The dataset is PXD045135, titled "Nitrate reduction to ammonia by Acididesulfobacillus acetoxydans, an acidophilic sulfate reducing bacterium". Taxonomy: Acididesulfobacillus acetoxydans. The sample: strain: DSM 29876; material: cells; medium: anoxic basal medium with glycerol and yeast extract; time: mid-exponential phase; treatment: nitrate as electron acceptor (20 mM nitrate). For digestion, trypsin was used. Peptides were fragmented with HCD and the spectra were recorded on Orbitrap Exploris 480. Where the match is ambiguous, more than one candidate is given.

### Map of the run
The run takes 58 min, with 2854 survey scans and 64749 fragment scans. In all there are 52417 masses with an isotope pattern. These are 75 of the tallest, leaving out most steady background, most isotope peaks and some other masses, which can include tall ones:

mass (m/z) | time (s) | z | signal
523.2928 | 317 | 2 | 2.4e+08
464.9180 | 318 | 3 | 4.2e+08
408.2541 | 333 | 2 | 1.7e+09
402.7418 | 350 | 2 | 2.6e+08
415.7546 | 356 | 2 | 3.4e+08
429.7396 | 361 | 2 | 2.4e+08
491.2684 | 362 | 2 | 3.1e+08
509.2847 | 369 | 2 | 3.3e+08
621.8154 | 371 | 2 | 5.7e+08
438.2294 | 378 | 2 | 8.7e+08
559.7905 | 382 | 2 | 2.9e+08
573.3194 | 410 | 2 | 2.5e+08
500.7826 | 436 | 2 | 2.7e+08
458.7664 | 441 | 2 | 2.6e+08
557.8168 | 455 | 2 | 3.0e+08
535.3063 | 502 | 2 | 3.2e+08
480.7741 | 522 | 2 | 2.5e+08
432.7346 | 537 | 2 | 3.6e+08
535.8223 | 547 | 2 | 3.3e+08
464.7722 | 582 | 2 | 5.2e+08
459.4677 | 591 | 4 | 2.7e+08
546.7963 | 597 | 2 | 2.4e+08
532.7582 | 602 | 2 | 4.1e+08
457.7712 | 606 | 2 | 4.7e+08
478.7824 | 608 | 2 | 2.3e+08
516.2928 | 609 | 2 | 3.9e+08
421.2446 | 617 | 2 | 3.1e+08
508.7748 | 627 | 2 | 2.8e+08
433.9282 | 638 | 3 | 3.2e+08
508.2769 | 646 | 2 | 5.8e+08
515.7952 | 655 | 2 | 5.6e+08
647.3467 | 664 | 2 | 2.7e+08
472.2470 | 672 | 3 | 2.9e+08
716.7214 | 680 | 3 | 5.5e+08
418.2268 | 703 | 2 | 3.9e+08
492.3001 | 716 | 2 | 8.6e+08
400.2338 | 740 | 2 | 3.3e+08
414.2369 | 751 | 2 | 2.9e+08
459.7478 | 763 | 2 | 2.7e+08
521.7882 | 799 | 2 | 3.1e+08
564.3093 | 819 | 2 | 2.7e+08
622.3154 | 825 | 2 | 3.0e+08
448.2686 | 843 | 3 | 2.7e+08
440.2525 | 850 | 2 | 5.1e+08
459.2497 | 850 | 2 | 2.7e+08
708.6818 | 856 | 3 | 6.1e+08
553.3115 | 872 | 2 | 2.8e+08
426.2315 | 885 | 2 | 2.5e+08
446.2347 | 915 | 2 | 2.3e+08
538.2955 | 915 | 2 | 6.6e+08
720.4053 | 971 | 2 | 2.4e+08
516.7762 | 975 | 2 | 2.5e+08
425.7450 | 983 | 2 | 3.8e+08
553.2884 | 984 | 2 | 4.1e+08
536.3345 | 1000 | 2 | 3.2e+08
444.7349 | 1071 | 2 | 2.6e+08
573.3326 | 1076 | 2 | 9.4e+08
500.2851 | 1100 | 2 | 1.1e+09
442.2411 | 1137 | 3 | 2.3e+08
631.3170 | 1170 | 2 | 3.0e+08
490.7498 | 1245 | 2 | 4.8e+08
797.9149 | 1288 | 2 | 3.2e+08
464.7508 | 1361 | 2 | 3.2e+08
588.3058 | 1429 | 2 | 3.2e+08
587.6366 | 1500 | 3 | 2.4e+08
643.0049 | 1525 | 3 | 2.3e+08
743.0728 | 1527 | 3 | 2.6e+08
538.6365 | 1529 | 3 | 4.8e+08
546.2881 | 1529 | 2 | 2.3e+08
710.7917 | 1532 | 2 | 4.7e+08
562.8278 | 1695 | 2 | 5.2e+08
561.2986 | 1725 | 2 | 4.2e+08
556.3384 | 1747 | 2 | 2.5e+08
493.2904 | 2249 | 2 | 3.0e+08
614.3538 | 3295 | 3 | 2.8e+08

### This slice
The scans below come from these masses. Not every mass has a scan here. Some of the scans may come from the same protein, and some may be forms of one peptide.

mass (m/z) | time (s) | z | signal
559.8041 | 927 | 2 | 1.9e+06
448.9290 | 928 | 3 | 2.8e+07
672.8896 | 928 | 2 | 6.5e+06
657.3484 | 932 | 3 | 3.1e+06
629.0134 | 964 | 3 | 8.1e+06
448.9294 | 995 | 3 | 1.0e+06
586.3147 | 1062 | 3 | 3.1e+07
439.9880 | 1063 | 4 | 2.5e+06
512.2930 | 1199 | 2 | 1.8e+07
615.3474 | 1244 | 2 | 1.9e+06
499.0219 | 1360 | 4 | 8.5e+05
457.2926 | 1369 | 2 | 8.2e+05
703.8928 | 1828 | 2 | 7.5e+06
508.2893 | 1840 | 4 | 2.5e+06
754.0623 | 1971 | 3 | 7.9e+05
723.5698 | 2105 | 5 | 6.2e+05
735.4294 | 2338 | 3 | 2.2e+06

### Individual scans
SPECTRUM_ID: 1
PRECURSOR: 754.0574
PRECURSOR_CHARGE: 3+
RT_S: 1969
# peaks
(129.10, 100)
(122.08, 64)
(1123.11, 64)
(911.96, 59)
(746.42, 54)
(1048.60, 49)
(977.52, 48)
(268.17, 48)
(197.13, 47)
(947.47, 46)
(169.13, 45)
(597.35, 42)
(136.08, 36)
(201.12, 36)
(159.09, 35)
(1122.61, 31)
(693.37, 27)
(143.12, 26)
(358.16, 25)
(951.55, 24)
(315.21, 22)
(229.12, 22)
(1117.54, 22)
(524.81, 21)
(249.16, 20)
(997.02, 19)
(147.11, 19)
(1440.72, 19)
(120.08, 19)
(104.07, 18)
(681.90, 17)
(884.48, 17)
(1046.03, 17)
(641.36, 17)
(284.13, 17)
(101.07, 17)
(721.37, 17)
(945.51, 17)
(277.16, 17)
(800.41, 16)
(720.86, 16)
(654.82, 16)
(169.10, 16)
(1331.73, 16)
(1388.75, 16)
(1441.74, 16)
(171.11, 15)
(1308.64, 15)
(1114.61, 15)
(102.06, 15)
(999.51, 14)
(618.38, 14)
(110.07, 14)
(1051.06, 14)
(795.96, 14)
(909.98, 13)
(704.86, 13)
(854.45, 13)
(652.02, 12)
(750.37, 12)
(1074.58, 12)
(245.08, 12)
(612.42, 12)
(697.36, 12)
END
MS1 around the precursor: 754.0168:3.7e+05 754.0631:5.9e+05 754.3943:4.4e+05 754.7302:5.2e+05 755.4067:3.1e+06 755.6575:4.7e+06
Possible peptides:
- GIPVAPADVPVYNPAFDVTPAK with a sodium ion in place of a proton (+21.982 Da); the site is not settled: 35%
- another sequence or form: 65%
Assigned peaks: 147.11 = y1; 315.21 = y3; 1440.72 = y13; 720.86 = y13^2; 911.96 = y17^2; 947.47 = y18^2; 997.02 = y19^2; 697.36 = y20^3; 171.11 = b2; 268.17 = b3; 129.10 = y1-H2O; 201.12 = y2-NH3; 249.16 = y5-H2O^2; 143.12 = a2; 284.13 = internal-PAD; 120.08 = immonium F; 136.08 = immonium Y; 721.37 = y13^2+i

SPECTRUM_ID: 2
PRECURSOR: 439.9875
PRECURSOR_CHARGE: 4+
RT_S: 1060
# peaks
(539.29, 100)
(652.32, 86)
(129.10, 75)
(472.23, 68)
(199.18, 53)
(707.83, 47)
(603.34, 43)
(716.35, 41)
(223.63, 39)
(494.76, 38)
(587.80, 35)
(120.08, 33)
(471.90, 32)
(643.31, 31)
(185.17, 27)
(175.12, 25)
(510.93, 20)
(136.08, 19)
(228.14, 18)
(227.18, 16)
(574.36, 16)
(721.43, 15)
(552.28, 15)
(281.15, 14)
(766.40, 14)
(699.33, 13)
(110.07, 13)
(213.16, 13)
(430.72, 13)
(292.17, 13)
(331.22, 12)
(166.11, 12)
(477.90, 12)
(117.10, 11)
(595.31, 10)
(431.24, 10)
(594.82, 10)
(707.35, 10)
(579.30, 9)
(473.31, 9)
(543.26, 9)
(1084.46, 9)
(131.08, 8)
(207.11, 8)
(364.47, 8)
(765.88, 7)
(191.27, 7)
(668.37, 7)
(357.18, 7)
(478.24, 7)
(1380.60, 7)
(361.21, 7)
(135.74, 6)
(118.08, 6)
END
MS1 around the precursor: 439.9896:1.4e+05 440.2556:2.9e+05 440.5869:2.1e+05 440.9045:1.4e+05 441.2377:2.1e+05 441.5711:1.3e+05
Possible peptides:
- LLVQEADKIADDDRR: 99%
Assigned peaks: 175.12 = y1; 331.22 = y2; 166.11 = y2^2; 223.63 = y3^2; 281.15 = y4^2; 430.72 = y7^2; 494.76 = y8^2; 552.28 = y9^2; 587.80 = y10^2; 652.32 = y11^2; 716.35 = y12^2; 477.90 = y12^3; 765.88 = y13^2; 510.93 = y13^3; 227.18 = b2; 543.26 = y4-H2O; 643.31 = y11-H2O^2; 707.35 = y12-H2O^2; 707.83 = y12-NH3^2; 199.18 = a2; 185.17 = internal-LV-CO; 213.16 = internal-LV; 228.14 = internal-VQ; 357.18 = internal-VQE

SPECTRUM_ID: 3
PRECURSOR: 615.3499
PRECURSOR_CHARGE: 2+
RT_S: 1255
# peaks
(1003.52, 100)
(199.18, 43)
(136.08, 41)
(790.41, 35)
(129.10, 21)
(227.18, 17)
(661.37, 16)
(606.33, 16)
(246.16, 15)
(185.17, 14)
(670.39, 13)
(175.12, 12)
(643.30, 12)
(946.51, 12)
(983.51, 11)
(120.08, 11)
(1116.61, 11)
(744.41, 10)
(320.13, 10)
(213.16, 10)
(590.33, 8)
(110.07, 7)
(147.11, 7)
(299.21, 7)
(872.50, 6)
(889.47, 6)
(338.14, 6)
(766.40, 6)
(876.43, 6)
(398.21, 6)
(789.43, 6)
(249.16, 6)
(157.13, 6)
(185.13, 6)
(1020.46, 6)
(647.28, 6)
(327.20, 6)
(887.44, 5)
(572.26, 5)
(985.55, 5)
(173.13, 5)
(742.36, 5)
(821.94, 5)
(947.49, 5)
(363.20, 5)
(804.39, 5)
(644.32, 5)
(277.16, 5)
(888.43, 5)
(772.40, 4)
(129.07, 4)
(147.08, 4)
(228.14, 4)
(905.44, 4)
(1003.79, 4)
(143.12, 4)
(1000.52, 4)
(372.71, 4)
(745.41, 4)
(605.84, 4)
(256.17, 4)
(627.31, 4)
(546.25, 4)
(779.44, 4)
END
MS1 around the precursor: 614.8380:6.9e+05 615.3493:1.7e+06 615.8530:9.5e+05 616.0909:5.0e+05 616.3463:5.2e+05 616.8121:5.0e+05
Possible peptides:
- ILGGVEANITSR: 99%
Assigned peaks: 175.12 = y1; 363.20 = y3; 590.33 = y5; 661.37 = y6; 790.41 = y7; 889.47 = y8; 946.51 = y9; 1003.52 = y10; 1116.61 = y11; 227.18 = b2; 772.40 = y7-H2O; 199.18 = a2; 228.14 = internal-NI; 327.20 = internal-LGGV

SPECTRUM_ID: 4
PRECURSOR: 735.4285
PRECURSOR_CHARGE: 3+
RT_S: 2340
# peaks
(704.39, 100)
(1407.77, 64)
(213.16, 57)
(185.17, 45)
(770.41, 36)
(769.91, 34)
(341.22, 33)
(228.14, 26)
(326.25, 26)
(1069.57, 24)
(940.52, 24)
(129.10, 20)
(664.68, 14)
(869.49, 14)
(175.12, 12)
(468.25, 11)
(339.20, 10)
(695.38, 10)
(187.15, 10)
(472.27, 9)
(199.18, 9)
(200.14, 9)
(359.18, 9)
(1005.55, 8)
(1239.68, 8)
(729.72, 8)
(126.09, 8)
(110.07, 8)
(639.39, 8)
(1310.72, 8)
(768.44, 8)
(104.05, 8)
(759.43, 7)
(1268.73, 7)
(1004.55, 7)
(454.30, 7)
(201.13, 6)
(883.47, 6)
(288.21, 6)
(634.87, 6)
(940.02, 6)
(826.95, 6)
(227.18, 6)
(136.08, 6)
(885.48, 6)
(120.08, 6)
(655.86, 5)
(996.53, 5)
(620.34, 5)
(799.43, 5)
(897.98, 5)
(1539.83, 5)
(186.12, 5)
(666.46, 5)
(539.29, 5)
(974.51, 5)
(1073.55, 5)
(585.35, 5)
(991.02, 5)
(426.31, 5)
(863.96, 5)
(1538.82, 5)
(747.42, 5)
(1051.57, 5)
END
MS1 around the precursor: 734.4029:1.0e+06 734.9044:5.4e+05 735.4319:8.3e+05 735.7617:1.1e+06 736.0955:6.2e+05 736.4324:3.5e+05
Possible peptides:
- LVILNLMPAK(+42.01)EATETHLLR: 99%
Assigned peaks: 175.12 = y1; 288.21 = y2; 639.39 = y5; 768.44 = y6; 869.49 = y7; 940.52 = y8; 1069.57 = y9; 1239.68 = y10; 620.34 = y10^2; 1310.72 = y11; 655.86 = y11^2; 1407.77 = y12; 704.39 = y12^2; 1538.82 = y13; 769.91 = y13^2; 883.47 = y15^2; 940.02 = y16^2; 213.16 = b2; 326.25 = b3; 666.46 = b6; 1051.57 = y9-H2O; 695.38 = y12-H2O^2; 185.17 = a2; 199.18 = internal-IL-CO; 200.14 = internal-LN-CO; 227.18 = internal-IL; 228.14 = internal-LN; 339.20 = internal-PAK(+42.01); 341.22 = internal-ILN; 359.18 = internal-NLM; 454.30 = internal-ILNL; 539.29 = internal-PAK(+42.01)EA; 104.05 = immonium M; 110.07 = immonium H; 126.09 = immonium K(ac)-NH3; 770.41 = y13^2+i; 1539.83 = y13+i

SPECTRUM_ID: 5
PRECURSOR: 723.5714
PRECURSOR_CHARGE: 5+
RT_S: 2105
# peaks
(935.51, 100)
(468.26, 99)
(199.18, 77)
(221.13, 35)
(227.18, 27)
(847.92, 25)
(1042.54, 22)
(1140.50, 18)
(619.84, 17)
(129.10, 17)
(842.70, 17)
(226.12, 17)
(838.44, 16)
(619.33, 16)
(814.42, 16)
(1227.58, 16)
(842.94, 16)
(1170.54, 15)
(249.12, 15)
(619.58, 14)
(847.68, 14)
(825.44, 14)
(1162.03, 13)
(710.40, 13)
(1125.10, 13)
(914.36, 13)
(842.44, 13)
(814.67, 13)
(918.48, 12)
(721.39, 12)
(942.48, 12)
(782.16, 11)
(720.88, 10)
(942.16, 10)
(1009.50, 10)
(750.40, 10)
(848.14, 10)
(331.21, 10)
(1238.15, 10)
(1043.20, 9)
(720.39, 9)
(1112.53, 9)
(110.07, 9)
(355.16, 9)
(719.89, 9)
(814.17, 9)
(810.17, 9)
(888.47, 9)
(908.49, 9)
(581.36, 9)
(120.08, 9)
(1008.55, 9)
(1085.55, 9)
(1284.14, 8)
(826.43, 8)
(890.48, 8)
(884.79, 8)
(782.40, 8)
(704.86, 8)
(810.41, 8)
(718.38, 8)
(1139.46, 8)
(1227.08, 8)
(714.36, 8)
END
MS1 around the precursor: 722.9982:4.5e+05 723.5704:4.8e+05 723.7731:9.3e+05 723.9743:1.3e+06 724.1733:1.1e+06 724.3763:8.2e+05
Possible peptides:
- LLGMTDHGPSMPGAPTLYHFGNLSALPQELHGVR: 90%
Assigned peaks: 331.21 = y3; 581.36 = y5; 710.40 = y6; 935.51 = y8; 468.26 = y8^2; 1125.10 = y20^2; 750.40 = y20^3; 825.44 = y23^3; 227.18 = b2; 918.48 = y8-NH3; 199.18 = a2; 226.12 = internal-PQ; 355.16 = internal-PQE; 110.07 = immonium H; 120.08 = immonium F

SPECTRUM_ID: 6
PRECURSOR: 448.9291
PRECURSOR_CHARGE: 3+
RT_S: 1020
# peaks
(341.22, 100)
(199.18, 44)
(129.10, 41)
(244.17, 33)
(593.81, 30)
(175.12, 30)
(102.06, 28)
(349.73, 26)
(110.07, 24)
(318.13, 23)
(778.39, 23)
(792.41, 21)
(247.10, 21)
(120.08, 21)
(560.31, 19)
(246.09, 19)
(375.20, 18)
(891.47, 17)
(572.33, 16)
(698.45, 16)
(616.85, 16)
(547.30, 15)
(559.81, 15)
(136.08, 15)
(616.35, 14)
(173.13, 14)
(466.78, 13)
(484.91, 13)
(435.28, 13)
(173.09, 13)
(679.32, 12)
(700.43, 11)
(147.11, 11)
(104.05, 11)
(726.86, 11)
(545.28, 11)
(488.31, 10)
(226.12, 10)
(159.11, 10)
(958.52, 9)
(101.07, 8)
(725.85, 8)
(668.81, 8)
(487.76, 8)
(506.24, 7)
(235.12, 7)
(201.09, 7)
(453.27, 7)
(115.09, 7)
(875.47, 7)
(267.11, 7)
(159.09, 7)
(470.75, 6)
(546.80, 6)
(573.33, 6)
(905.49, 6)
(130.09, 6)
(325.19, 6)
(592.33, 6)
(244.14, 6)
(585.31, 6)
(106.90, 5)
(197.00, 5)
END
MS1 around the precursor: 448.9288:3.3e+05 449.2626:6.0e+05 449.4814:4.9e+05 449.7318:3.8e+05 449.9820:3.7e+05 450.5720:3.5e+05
Possible peptides:
- LLGEHGNALVPPK: 99%
Assigned peaks: 147.11 = y1; 244.17 = y2; 341.22 = y3; 466.78 = y9^2; 559.81 = y11^2; 616.35 = y12^2; 792.41 = b8; 905.49 = b9; 129.10 = y1-H2O; 130.09 = y1-NH3; 199.18 = a2; 102.06 = immonium E; 110.07 = immonium H; 560.31 = y11^2+i; 616.85 = y12^2+i

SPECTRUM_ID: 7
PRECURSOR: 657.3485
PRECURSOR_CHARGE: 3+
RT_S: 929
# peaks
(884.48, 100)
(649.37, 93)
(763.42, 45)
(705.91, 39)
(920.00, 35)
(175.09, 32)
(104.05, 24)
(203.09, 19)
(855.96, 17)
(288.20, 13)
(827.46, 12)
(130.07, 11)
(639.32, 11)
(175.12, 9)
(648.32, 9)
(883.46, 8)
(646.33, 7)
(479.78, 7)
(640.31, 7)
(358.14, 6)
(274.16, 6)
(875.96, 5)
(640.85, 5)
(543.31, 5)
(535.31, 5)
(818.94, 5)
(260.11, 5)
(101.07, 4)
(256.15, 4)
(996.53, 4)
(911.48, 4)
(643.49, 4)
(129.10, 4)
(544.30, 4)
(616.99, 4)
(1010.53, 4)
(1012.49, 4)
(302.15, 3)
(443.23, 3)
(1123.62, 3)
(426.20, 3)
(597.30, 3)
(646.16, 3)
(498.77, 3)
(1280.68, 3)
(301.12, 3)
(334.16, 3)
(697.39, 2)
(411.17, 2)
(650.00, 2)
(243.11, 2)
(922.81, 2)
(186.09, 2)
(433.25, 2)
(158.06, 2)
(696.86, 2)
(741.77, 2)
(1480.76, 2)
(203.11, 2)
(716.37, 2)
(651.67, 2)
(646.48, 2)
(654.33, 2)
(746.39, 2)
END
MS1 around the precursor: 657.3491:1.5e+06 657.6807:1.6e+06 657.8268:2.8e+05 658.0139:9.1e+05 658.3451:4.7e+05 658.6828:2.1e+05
Possible peptides:
- MAGGQDIPIEERAGKEIR: 99%
Assigned peaks: 175.12 = y1; 288.20 = y2; 479.78 = y8^2; 544.30 = y9^2; 649.37 = y11^2; 705.91 = y12^2; 763.42 = y13^2; 827.46 = y14^2; 855.96 = y15^2; 884.48 = y16^2; 920.00 = y17^2; 203.09 = b2; 260.11 = b3; 1012.49 = b10; 640.85 = y11-NH3^2; 818.94 = y14-NH3^2; 875.96 = y16-NH3^2; 911.48 = y17-NH3^2; 640.31 = b12-H2O^2; 175.09 = a2; 651.67 = precursor-NH3^3; 186.09 = internal-GQ; 243.11 = internal-GGQ; 301.12 = internal-GQD; 358.14 = internal-GGQD; 101.07 = immonium Q; 104.05 = immonium M

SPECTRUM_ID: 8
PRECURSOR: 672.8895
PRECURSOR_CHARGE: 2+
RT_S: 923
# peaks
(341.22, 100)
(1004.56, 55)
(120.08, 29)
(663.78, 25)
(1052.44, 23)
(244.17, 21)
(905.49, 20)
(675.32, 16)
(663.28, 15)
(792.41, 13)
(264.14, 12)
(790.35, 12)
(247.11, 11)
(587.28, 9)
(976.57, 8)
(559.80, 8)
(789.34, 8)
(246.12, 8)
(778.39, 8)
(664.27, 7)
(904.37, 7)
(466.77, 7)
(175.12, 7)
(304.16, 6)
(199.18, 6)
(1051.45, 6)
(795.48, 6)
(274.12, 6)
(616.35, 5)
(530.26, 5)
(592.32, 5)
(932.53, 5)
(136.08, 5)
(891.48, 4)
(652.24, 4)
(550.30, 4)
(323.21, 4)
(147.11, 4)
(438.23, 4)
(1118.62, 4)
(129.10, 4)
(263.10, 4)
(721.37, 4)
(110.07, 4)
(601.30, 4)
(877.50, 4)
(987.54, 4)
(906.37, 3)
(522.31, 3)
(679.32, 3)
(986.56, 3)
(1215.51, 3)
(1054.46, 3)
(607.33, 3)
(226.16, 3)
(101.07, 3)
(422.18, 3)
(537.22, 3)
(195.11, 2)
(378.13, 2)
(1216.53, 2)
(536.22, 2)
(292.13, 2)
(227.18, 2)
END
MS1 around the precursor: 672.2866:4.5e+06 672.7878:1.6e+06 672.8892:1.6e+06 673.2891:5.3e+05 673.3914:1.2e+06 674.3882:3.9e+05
Same neutral mass as scan 6, in a different charge state, but 2 min earlier. The peaks in common include that scan's b8, b9, y1, y2, y3, y9^2, y11^2 and y12^2.
Possible peptides:
- LLGEHGNALVPPK: 99%
Assigned peaks: 147.11 = y1; 244.17 = y2; 341.22 = y3; 795.48 = y8; 932.53 = y9; 466.77 = y9^2; 559.80 = y11^2; 616.35 = y12^2; 227.18 = b2; 550.30 = b5; 607.33 = b6; 304.16 = b6^2; 721.37 = b7; 792.41 = b8; 905.49 = b9; 1004.56 = b10; 129.10 = y1-H2O; 226.16 = y2-H2O; 323.21 = y3-H2O; 986.56 = b10-H2O; 987.54 = b10-NH3; 199.18 = a2; 522.31 = a5; 877.50 = a9; 976.57 = a10; 195.11 = internal-PP; 110.07 = immonium H
Likely interfering peptide: QYFDDSGPEER (2+), giving 175.12 = y1; 292.13 = b2; 530.26 = y4; 587.28 = y5; 789.34 = y7; 904.37 = y8

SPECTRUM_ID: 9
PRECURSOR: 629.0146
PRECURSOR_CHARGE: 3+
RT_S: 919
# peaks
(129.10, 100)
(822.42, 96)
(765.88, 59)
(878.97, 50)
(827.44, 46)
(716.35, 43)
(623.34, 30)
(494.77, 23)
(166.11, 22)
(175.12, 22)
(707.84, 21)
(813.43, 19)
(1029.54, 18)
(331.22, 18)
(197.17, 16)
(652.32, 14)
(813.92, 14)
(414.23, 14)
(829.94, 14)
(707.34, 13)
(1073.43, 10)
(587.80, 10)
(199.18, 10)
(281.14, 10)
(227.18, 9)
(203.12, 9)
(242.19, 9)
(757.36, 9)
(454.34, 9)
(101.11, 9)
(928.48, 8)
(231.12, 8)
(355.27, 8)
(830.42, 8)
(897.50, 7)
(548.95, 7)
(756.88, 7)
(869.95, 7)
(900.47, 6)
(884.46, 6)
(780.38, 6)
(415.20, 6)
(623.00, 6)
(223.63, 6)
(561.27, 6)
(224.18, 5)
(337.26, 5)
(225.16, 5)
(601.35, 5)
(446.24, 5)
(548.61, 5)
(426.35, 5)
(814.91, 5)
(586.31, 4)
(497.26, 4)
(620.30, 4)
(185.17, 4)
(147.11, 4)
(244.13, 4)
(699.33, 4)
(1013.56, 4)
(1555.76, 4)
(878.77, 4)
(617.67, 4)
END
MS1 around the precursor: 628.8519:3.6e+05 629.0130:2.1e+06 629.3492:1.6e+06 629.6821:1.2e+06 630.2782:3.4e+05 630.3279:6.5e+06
Compared with scan 2, the neutral mass is about 128.10 Da heavier. Recurring here: scan 2's y2^2, y3^2, y4^2, y8^2, y10^2, y11^2, y12^2 and y13^2. Moved by the same mass: that scan's b2 to 355.27 (b3 here).
Possible peptides:
- KLLVQEADKIADDDRR: 99%
Assigned peaks: 175.12 = y1; 331.22 = y2; 166.11 = y2^2; 446.24 = y3; 223.63 = y3^2; 561.27 = y4; 281.14 = y4^2; 494.77 = y8^2; 587.80 = y10^2; 652.32 = y11^2; 716.35 = y12^2; 765.88 = y13^2; 822.42 = y14^2; 878.97 = y15^2; 586.31 = y15^3; 242.19 = b2; 355.27 = b3; 454.34 = b4; 897.50 = b8; 707.34 = y12-H2O^2; 707.84 = y12-NH3^2; 756.88 = y13-H2O^2; 757.36 = y13-NH3^2; 813.43 = y14-H2O^2; 813.92 = y14-NH3^2; 869.95 = y15-H2O^2; 224.18 = b2-H2O; 225.16 = b2-NH3; 337.26 = b3-H2O; 101.11 = a1; 426.35 = a4; 623.00 = precursor-H2O^3; 623.34 = precursor-NH3^3; 199.18 = internal-LL-CO; 227.18 = internal-LL; 244.13 = internal-DK

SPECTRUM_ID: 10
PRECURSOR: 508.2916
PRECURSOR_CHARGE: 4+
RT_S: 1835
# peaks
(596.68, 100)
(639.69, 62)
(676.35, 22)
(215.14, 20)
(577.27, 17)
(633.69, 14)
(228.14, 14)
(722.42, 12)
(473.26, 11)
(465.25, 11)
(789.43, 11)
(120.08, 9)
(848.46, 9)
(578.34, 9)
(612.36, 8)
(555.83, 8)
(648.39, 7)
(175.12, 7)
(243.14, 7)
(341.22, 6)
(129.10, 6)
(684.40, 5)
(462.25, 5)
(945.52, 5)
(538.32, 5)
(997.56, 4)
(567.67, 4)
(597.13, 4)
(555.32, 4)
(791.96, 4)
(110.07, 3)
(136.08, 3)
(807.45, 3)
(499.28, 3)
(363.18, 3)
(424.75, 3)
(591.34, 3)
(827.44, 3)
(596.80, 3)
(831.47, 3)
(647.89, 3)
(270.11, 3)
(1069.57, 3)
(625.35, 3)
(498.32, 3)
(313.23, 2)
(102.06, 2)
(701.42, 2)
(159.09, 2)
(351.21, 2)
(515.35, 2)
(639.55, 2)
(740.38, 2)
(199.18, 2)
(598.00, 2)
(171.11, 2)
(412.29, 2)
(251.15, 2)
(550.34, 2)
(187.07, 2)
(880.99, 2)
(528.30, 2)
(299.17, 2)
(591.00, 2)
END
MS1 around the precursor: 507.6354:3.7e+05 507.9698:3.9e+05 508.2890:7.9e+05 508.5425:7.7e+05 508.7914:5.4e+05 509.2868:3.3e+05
Possible peptides:
- LESTRPTAVNLFWALRR: 99%
Assigned peaks: 175.12 = y1; 515.35 = y4; 701.42 = y5; 351.21 = y5^2; 424.75 = y6^2; 538.32 = y8^2; 722.42 = y12^2; 567.67 = y14^3; 596.68 = y15^3; 639.69 = y16^3; 243.14 = b2; 1069.57 = b10; 498.32 = y4-NH3; 684.40 = y5-NH3; 831.47 = y6-NH3; 791.96 = y13-NH3^2; 215.14 = a2; 171.11 = internal-AV; 102.06 = immonium E; 120.08 = immonium F; 159.09 = immonium W
Likely interfering peptide: GGLLVDVGMR (2+), giving 228.14 = b3; 341.22 = b4; 363.18 = y3; 462.25 = y4; 555.32 = b6; 676.35 = y6; 789.43 = y7

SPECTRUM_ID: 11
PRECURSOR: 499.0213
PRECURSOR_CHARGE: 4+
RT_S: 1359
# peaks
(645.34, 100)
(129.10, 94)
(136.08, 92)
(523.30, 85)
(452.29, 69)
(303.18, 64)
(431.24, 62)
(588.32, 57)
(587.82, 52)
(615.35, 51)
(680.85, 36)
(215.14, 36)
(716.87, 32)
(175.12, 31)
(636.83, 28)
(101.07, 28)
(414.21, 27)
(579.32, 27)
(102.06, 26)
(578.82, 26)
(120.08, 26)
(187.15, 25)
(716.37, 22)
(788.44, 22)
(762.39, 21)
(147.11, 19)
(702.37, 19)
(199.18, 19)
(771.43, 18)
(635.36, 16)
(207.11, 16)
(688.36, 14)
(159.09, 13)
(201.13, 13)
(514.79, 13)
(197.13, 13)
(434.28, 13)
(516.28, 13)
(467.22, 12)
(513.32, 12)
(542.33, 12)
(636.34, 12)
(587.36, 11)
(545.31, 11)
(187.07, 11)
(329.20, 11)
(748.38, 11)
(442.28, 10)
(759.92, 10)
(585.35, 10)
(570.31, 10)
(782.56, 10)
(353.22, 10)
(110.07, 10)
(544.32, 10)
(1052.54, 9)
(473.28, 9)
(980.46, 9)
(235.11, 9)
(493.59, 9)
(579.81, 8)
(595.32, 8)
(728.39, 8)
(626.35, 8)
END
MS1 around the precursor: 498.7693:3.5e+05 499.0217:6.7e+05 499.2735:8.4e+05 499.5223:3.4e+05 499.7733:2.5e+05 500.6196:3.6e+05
Possible peptides:
- EIKVYADETRPFLQGAR: 99%
Assigned peaks: 175.12 = y1; 303.18 = y3; 431.24 = y4; 544.32 = y5; 788.44 = y7; 523.30 = y9^2; 587.82 = y10^2; 645.34 = y11^2; 680.85 = y12^2; 762.39 = y13^2; 414.21 = y4-NH3; 578.82 = y10-H2O^2; 636.83 = y11-NH3^2; 353.22 = b3-H2O; 452.29 = b4-H2O; 615.35 = b5-H2O; 716.37 = b12-H2O^2; 102.06 = a1; 215.14 = a2; 187.07 = internal-AD; 207.11 = internal-YA-CO; 235.11 = internal-YA; 101.07 = immonium Q; 120.08 = immonium F; 136.08 = immonium Y; 579.32 = y10-H2O^2+i; 588.32 = y10^2+i; 716.87 = b12-H2O^2+i

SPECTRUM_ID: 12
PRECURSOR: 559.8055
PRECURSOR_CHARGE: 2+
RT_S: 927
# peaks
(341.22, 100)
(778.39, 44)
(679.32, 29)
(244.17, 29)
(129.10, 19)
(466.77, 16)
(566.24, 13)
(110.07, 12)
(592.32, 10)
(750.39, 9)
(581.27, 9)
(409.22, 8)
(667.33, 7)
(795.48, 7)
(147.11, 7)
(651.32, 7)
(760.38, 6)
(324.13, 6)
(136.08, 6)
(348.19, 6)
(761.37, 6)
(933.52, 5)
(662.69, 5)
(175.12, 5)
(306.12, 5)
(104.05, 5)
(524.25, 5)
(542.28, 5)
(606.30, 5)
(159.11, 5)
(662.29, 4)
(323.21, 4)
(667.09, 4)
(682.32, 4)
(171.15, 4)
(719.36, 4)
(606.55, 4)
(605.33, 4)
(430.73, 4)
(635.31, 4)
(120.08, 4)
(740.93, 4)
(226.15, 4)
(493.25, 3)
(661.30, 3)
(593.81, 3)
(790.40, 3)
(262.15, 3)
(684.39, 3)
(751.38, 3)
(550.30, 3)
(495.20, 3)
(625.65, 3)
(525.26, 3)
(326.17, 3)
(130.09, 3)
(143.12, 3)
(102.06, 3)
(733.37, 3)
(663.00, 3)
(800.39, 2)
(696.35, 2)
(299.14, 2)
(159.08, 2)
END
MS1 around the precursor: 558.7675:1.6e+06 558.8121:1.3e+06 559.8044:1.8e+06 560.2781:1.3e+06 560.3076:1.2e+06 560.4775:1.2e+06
Relative to scan 8, this peptide measures about 226.17 Da lighter. The two peak together, so the shorter may have broken off the longer in the ion source. Shared peaks include scan 8's y1, y2, y3, y8 and y9^2. Shifted by that mass: that scan's b5 to 324.13 (b3 here), b7 to 495.20 (b5 here), b8 to 566.24 (b6 here), b9 to 679.32 (b7 here), b10 to 778.39 (b8 here).
Possible peptides:
- GEHGNALVPPK: 99%
Assigned peaks: 147.11 = y1; 244.17 = y2; 341.22 = y3; 795.48 = y8; 466.77 = y9^2; 324.13 = b3; 495.20 = b5; 566.24 = b6; 679.32 = b7; 778.39 = b8; 129.10 = y1-H2O; 130.09 = y1-NH3; 226.15 = y2-H2O; 323.21 = y3-H2O; 306.12 = b3-H2O; 661.30 = b7-H2O; 662.29 = b7-NH3; 760.38 = b8-H2O; 761.37 = b8-NH3; 159.08 = a2; 651.32 = a7; 750.39 = a8; 102.06 = immonium E; 110.07 = immonium H

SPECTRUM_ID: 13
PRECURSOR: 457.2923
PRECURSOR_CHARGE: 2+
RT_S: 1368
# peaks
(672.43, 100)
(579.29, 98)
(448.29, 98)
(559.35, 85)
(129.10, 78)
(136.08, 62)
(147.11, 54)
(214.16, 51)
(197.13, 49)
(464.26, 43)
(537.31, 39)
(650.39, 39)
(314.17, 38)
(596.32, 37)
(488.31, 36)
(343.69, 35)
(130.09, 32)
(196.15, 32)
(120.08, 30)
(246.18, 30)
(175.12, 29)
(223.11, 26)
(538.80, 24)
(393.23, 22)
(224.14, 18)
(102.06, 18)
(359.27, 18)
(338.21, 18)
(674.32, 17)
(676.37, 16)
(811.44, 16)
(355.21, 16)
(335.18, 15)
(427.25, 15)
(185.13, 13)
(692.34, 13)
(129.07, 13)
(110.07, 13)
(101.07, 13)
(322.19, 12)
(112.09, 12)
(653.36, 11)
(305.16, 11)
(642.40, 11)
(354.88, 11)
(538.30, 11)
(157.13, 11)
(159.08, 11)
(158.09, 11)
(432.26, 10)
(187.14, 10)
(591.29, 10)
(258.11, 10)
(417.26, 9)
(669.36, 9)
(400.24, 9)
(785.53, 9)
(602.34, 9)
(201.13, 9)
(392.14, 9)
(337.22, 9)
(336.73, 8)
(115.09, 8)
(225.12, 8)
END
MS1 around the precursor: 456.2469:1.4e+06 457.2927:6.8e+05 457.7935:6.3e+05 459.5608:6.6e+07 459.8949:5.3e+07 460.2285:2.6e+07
Possible peptides:
- QILAEIVK: 99%
Assigned peaks: 147.11 = y1; 246.18 = y2; 359.27 = y3; 488.31 = y4; 559.35 = y5; 672.43 = y6; 129.10 = y1-H2O; 130.09 = y1-NH3; 224.14 = b2-H2O; 225.12 = b2-NH3; 337.22 = b3-H2O; 338.21 = b3-NH3; 537.31 = b5-H2O; 650.39 = b6-H2O; 101.07 = a1; 214.16 = a2; 448.29 = precursor-H2O^2; 157.13 = internal-LA-CO; 185.13 = internal-LA; 314.17 = internal-LAE; 102.06 = immonium E

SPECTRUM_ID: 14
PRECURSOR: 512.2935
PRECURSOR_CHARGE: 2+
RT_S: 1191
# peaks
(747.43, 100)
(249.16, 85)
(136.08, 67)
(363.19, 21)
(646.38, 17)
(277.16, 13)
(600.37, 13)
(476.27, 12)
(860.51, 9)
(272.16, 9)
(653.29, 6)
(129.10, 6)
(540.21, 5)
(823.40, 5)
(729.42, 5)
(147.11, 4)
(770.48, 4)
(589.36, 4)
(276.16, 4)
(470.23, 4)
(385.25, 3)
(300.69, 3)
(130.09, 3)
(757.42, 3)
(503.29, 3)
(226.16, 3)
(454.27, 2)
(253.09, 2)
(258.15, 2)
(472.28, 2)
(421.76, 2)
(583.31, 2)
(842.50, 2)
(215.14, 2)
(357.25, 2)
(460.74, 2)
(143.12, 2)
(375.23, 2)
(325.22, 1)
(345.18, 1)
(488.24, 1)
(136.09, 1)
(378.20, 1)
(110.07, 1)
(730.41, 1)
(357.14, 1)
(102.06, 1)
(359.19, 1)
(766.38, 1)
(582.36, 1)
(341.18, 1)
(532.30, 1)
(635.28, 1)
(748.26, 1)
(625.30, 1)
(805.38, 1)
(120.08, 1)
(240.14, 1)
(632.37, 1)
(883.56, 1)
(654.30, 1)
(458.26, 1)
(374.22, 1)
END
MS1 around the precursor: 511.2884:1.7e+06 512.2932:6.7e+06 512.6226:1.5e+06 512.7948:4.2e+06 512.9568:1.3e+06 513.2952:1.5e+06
Possible peptides:
- YITGIISEK: 99%
Assigned peaks: 147.11 = y1; 276.16 = y2; 363.19 = y3; 476.27 = y4; 589.36 = y5; 646.38 = y6; 747.43 = y7; 374.22 = y7^2; 860.51 = y8; 277.16 = b2; 378.20 = b3; 129.10 = y1-H2O; 130.09 = y1-NH3; 258.15 = y2-H2O; 345.18 = y3-H2O; 458.26 = y4-H2O; 729.42 = y7-H2O; 842.50 = y8-H2O; 421.76 = y8-H2O^2; 730.41 = b7-H2O; 249.16 = a2; 503.29 = precursor-H2O^2; 215.14 = internal-IT; 272.16 = internal-ITG; 385.25 = internal-ITGI; 102.06 = immonium E; 136.08 = immonium Y
Likely interfering peptide: DHSAELLGIPKVEK (3+), giving 253.09 = b2; 375.23 = y3; 540.21 = b5; 600.37 = y5; 653.29 = b6; 766.38 = b7; 770.48 = y7; 823.40 = b8; 883.56 = y8

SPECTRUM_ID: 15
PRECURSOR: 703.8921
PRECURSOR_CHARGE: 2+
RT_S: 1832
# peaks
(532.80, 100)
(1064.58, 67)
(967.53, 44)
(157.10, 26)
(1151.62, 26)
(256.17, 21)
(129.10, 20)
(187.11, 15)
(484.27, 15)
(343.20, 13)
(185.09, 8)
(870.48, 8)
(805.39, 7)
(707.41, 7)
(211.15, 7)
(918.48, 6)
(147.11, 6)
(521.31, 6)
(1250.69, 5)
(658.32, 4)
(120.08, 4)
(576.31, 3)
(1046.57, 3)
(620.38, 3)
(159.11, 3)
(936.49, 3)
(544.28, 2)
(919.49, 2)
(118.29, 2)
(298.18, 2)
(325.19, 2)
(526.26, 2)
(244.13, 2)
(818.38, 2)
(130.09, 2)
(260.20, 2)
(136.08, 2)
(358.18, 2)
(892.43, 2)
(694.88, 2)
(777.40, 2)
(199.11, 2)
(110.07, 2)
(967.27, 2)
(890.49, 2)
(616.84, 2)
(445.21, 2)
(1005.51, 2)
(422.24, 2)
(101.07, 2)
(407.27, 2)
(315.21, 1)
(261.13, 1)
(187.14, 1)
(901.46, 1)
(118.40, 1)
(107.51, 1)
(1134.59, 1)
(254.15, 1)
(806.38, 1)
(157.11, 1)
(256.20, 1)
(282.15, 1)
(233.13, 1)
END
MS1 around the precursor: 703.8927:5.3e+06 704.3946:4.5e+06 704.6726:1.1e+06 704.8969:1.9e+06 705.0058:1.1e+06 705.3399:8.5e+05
Possible peptides:
- GVVSPPYSVNFLK: 99%
Assigned peaks: 147.11 = y1; 260.20 = y2; 407.27 = y3; 521.31 = y4; 620.38 = y5; 707.41 = y6; 870.48 = y7; 967.53 = y8; 484.27 = y8^2; 1064.58 = y9; 532.80 = y9^2; 1151.62 = y10; 576.31 = y10^2; 1250.69 = y11; 157.10 = b2; 256.17 = b3; 343.20 = b4; 130.09 = y1-NH3; 1046.57 = y9-H2O; 1134.59 = y10-NH3; 616.84 = y11-H2O^2; 325.19 = b4-H2O; 422.24 = b5-H2O; 129.10 = a2; 315.21 = a4; 694.88 = precursor-H2O^2; 159.11 = internal-VS-CO; 185.09 = internal-SP; 187.11 = internal-VS; 233.13 = internal-PY-CO; 261.13 = internal-PY; 282.15 = internal-SPP; 358.18 = internal-PPY; 445.21 = internal-SPPY; 544.28 = internal-PPYSV; 658.32 = internal-PPYSVN; 120.08 = immonium F; 136.08 = immonium Y

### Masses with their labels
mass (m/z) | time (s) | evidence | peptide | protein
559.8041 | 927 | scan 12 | GEHGNALVPPK | mtnA
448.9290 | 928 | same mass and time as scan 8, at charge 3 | LLGEHGNALVPPK | mtnA
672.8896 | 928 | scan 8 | LLGEHGNALVPPK | mtnA
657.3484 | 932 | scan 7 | MAGGQDIPIEERAGKEIR | mtnA
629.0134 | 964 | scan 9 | KLLVQEADKIADDDRR | mtnA
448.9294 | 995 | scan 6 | LLGEHGNALVPPK | mtnA
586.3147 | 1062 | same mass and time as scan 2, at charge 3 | LLVQEADKIADDDRR | mtnA
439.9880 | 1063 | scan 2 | LLVQEADKIADDDRR | mtnA
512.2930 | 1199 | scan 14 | YITGIISEK | mtnA
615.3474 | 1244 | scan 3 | ILGGVEANITSR | DNA-directed DNA polymerase (A0A8S0XXL6)
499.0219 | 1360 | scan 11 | EIKVYADETRPFLQGAR | mtnA
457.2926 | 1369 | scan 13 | QILAEIVK | Site-specific DNA-methyltransferase (adenine-specific) (A0A8S0WLY5)
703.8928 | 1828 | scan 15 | GVVSPPYSVNFLK | mtnA
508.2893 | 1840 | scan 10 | LESTRPTAVNLFWALRR | mtnA
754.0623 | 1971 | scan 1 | GIPVAPADVPVYNPAFDVTPAK with a sodium ion in place of a proton (+21.982 Da); the site is not settled (only a guess) | mtnA, if the peptide is right
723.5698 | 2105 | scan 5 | LLGMTDHGPSMPGAPTLYHFGNLSALPQELHGVR | DNA-directed DNA polymerase (A0A8S0XXL6)
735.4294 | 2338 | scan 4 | LVILNLMPAK(+42.01)EATETHLLR | metAA

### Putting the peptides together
- Scans 2, 6, 7, 8, 9, 10, 11, 12, 14 and 15: 9 peptides of Methylthioribose-1-phosphate isomerase (mtnA, A0A8S0X6P2). These scans cover residues 82-98, 117-132, 136-148, 181-197, 276-293 and 319-340 of its 346 residues. Scan 1 may belong here too.
- Scans 3 and 5: 2 peptides of DNA-directed DNA polymerase (DEACI_2527, A0A8S0XXL6). These scans cover residues 39-84 of its 245 residues.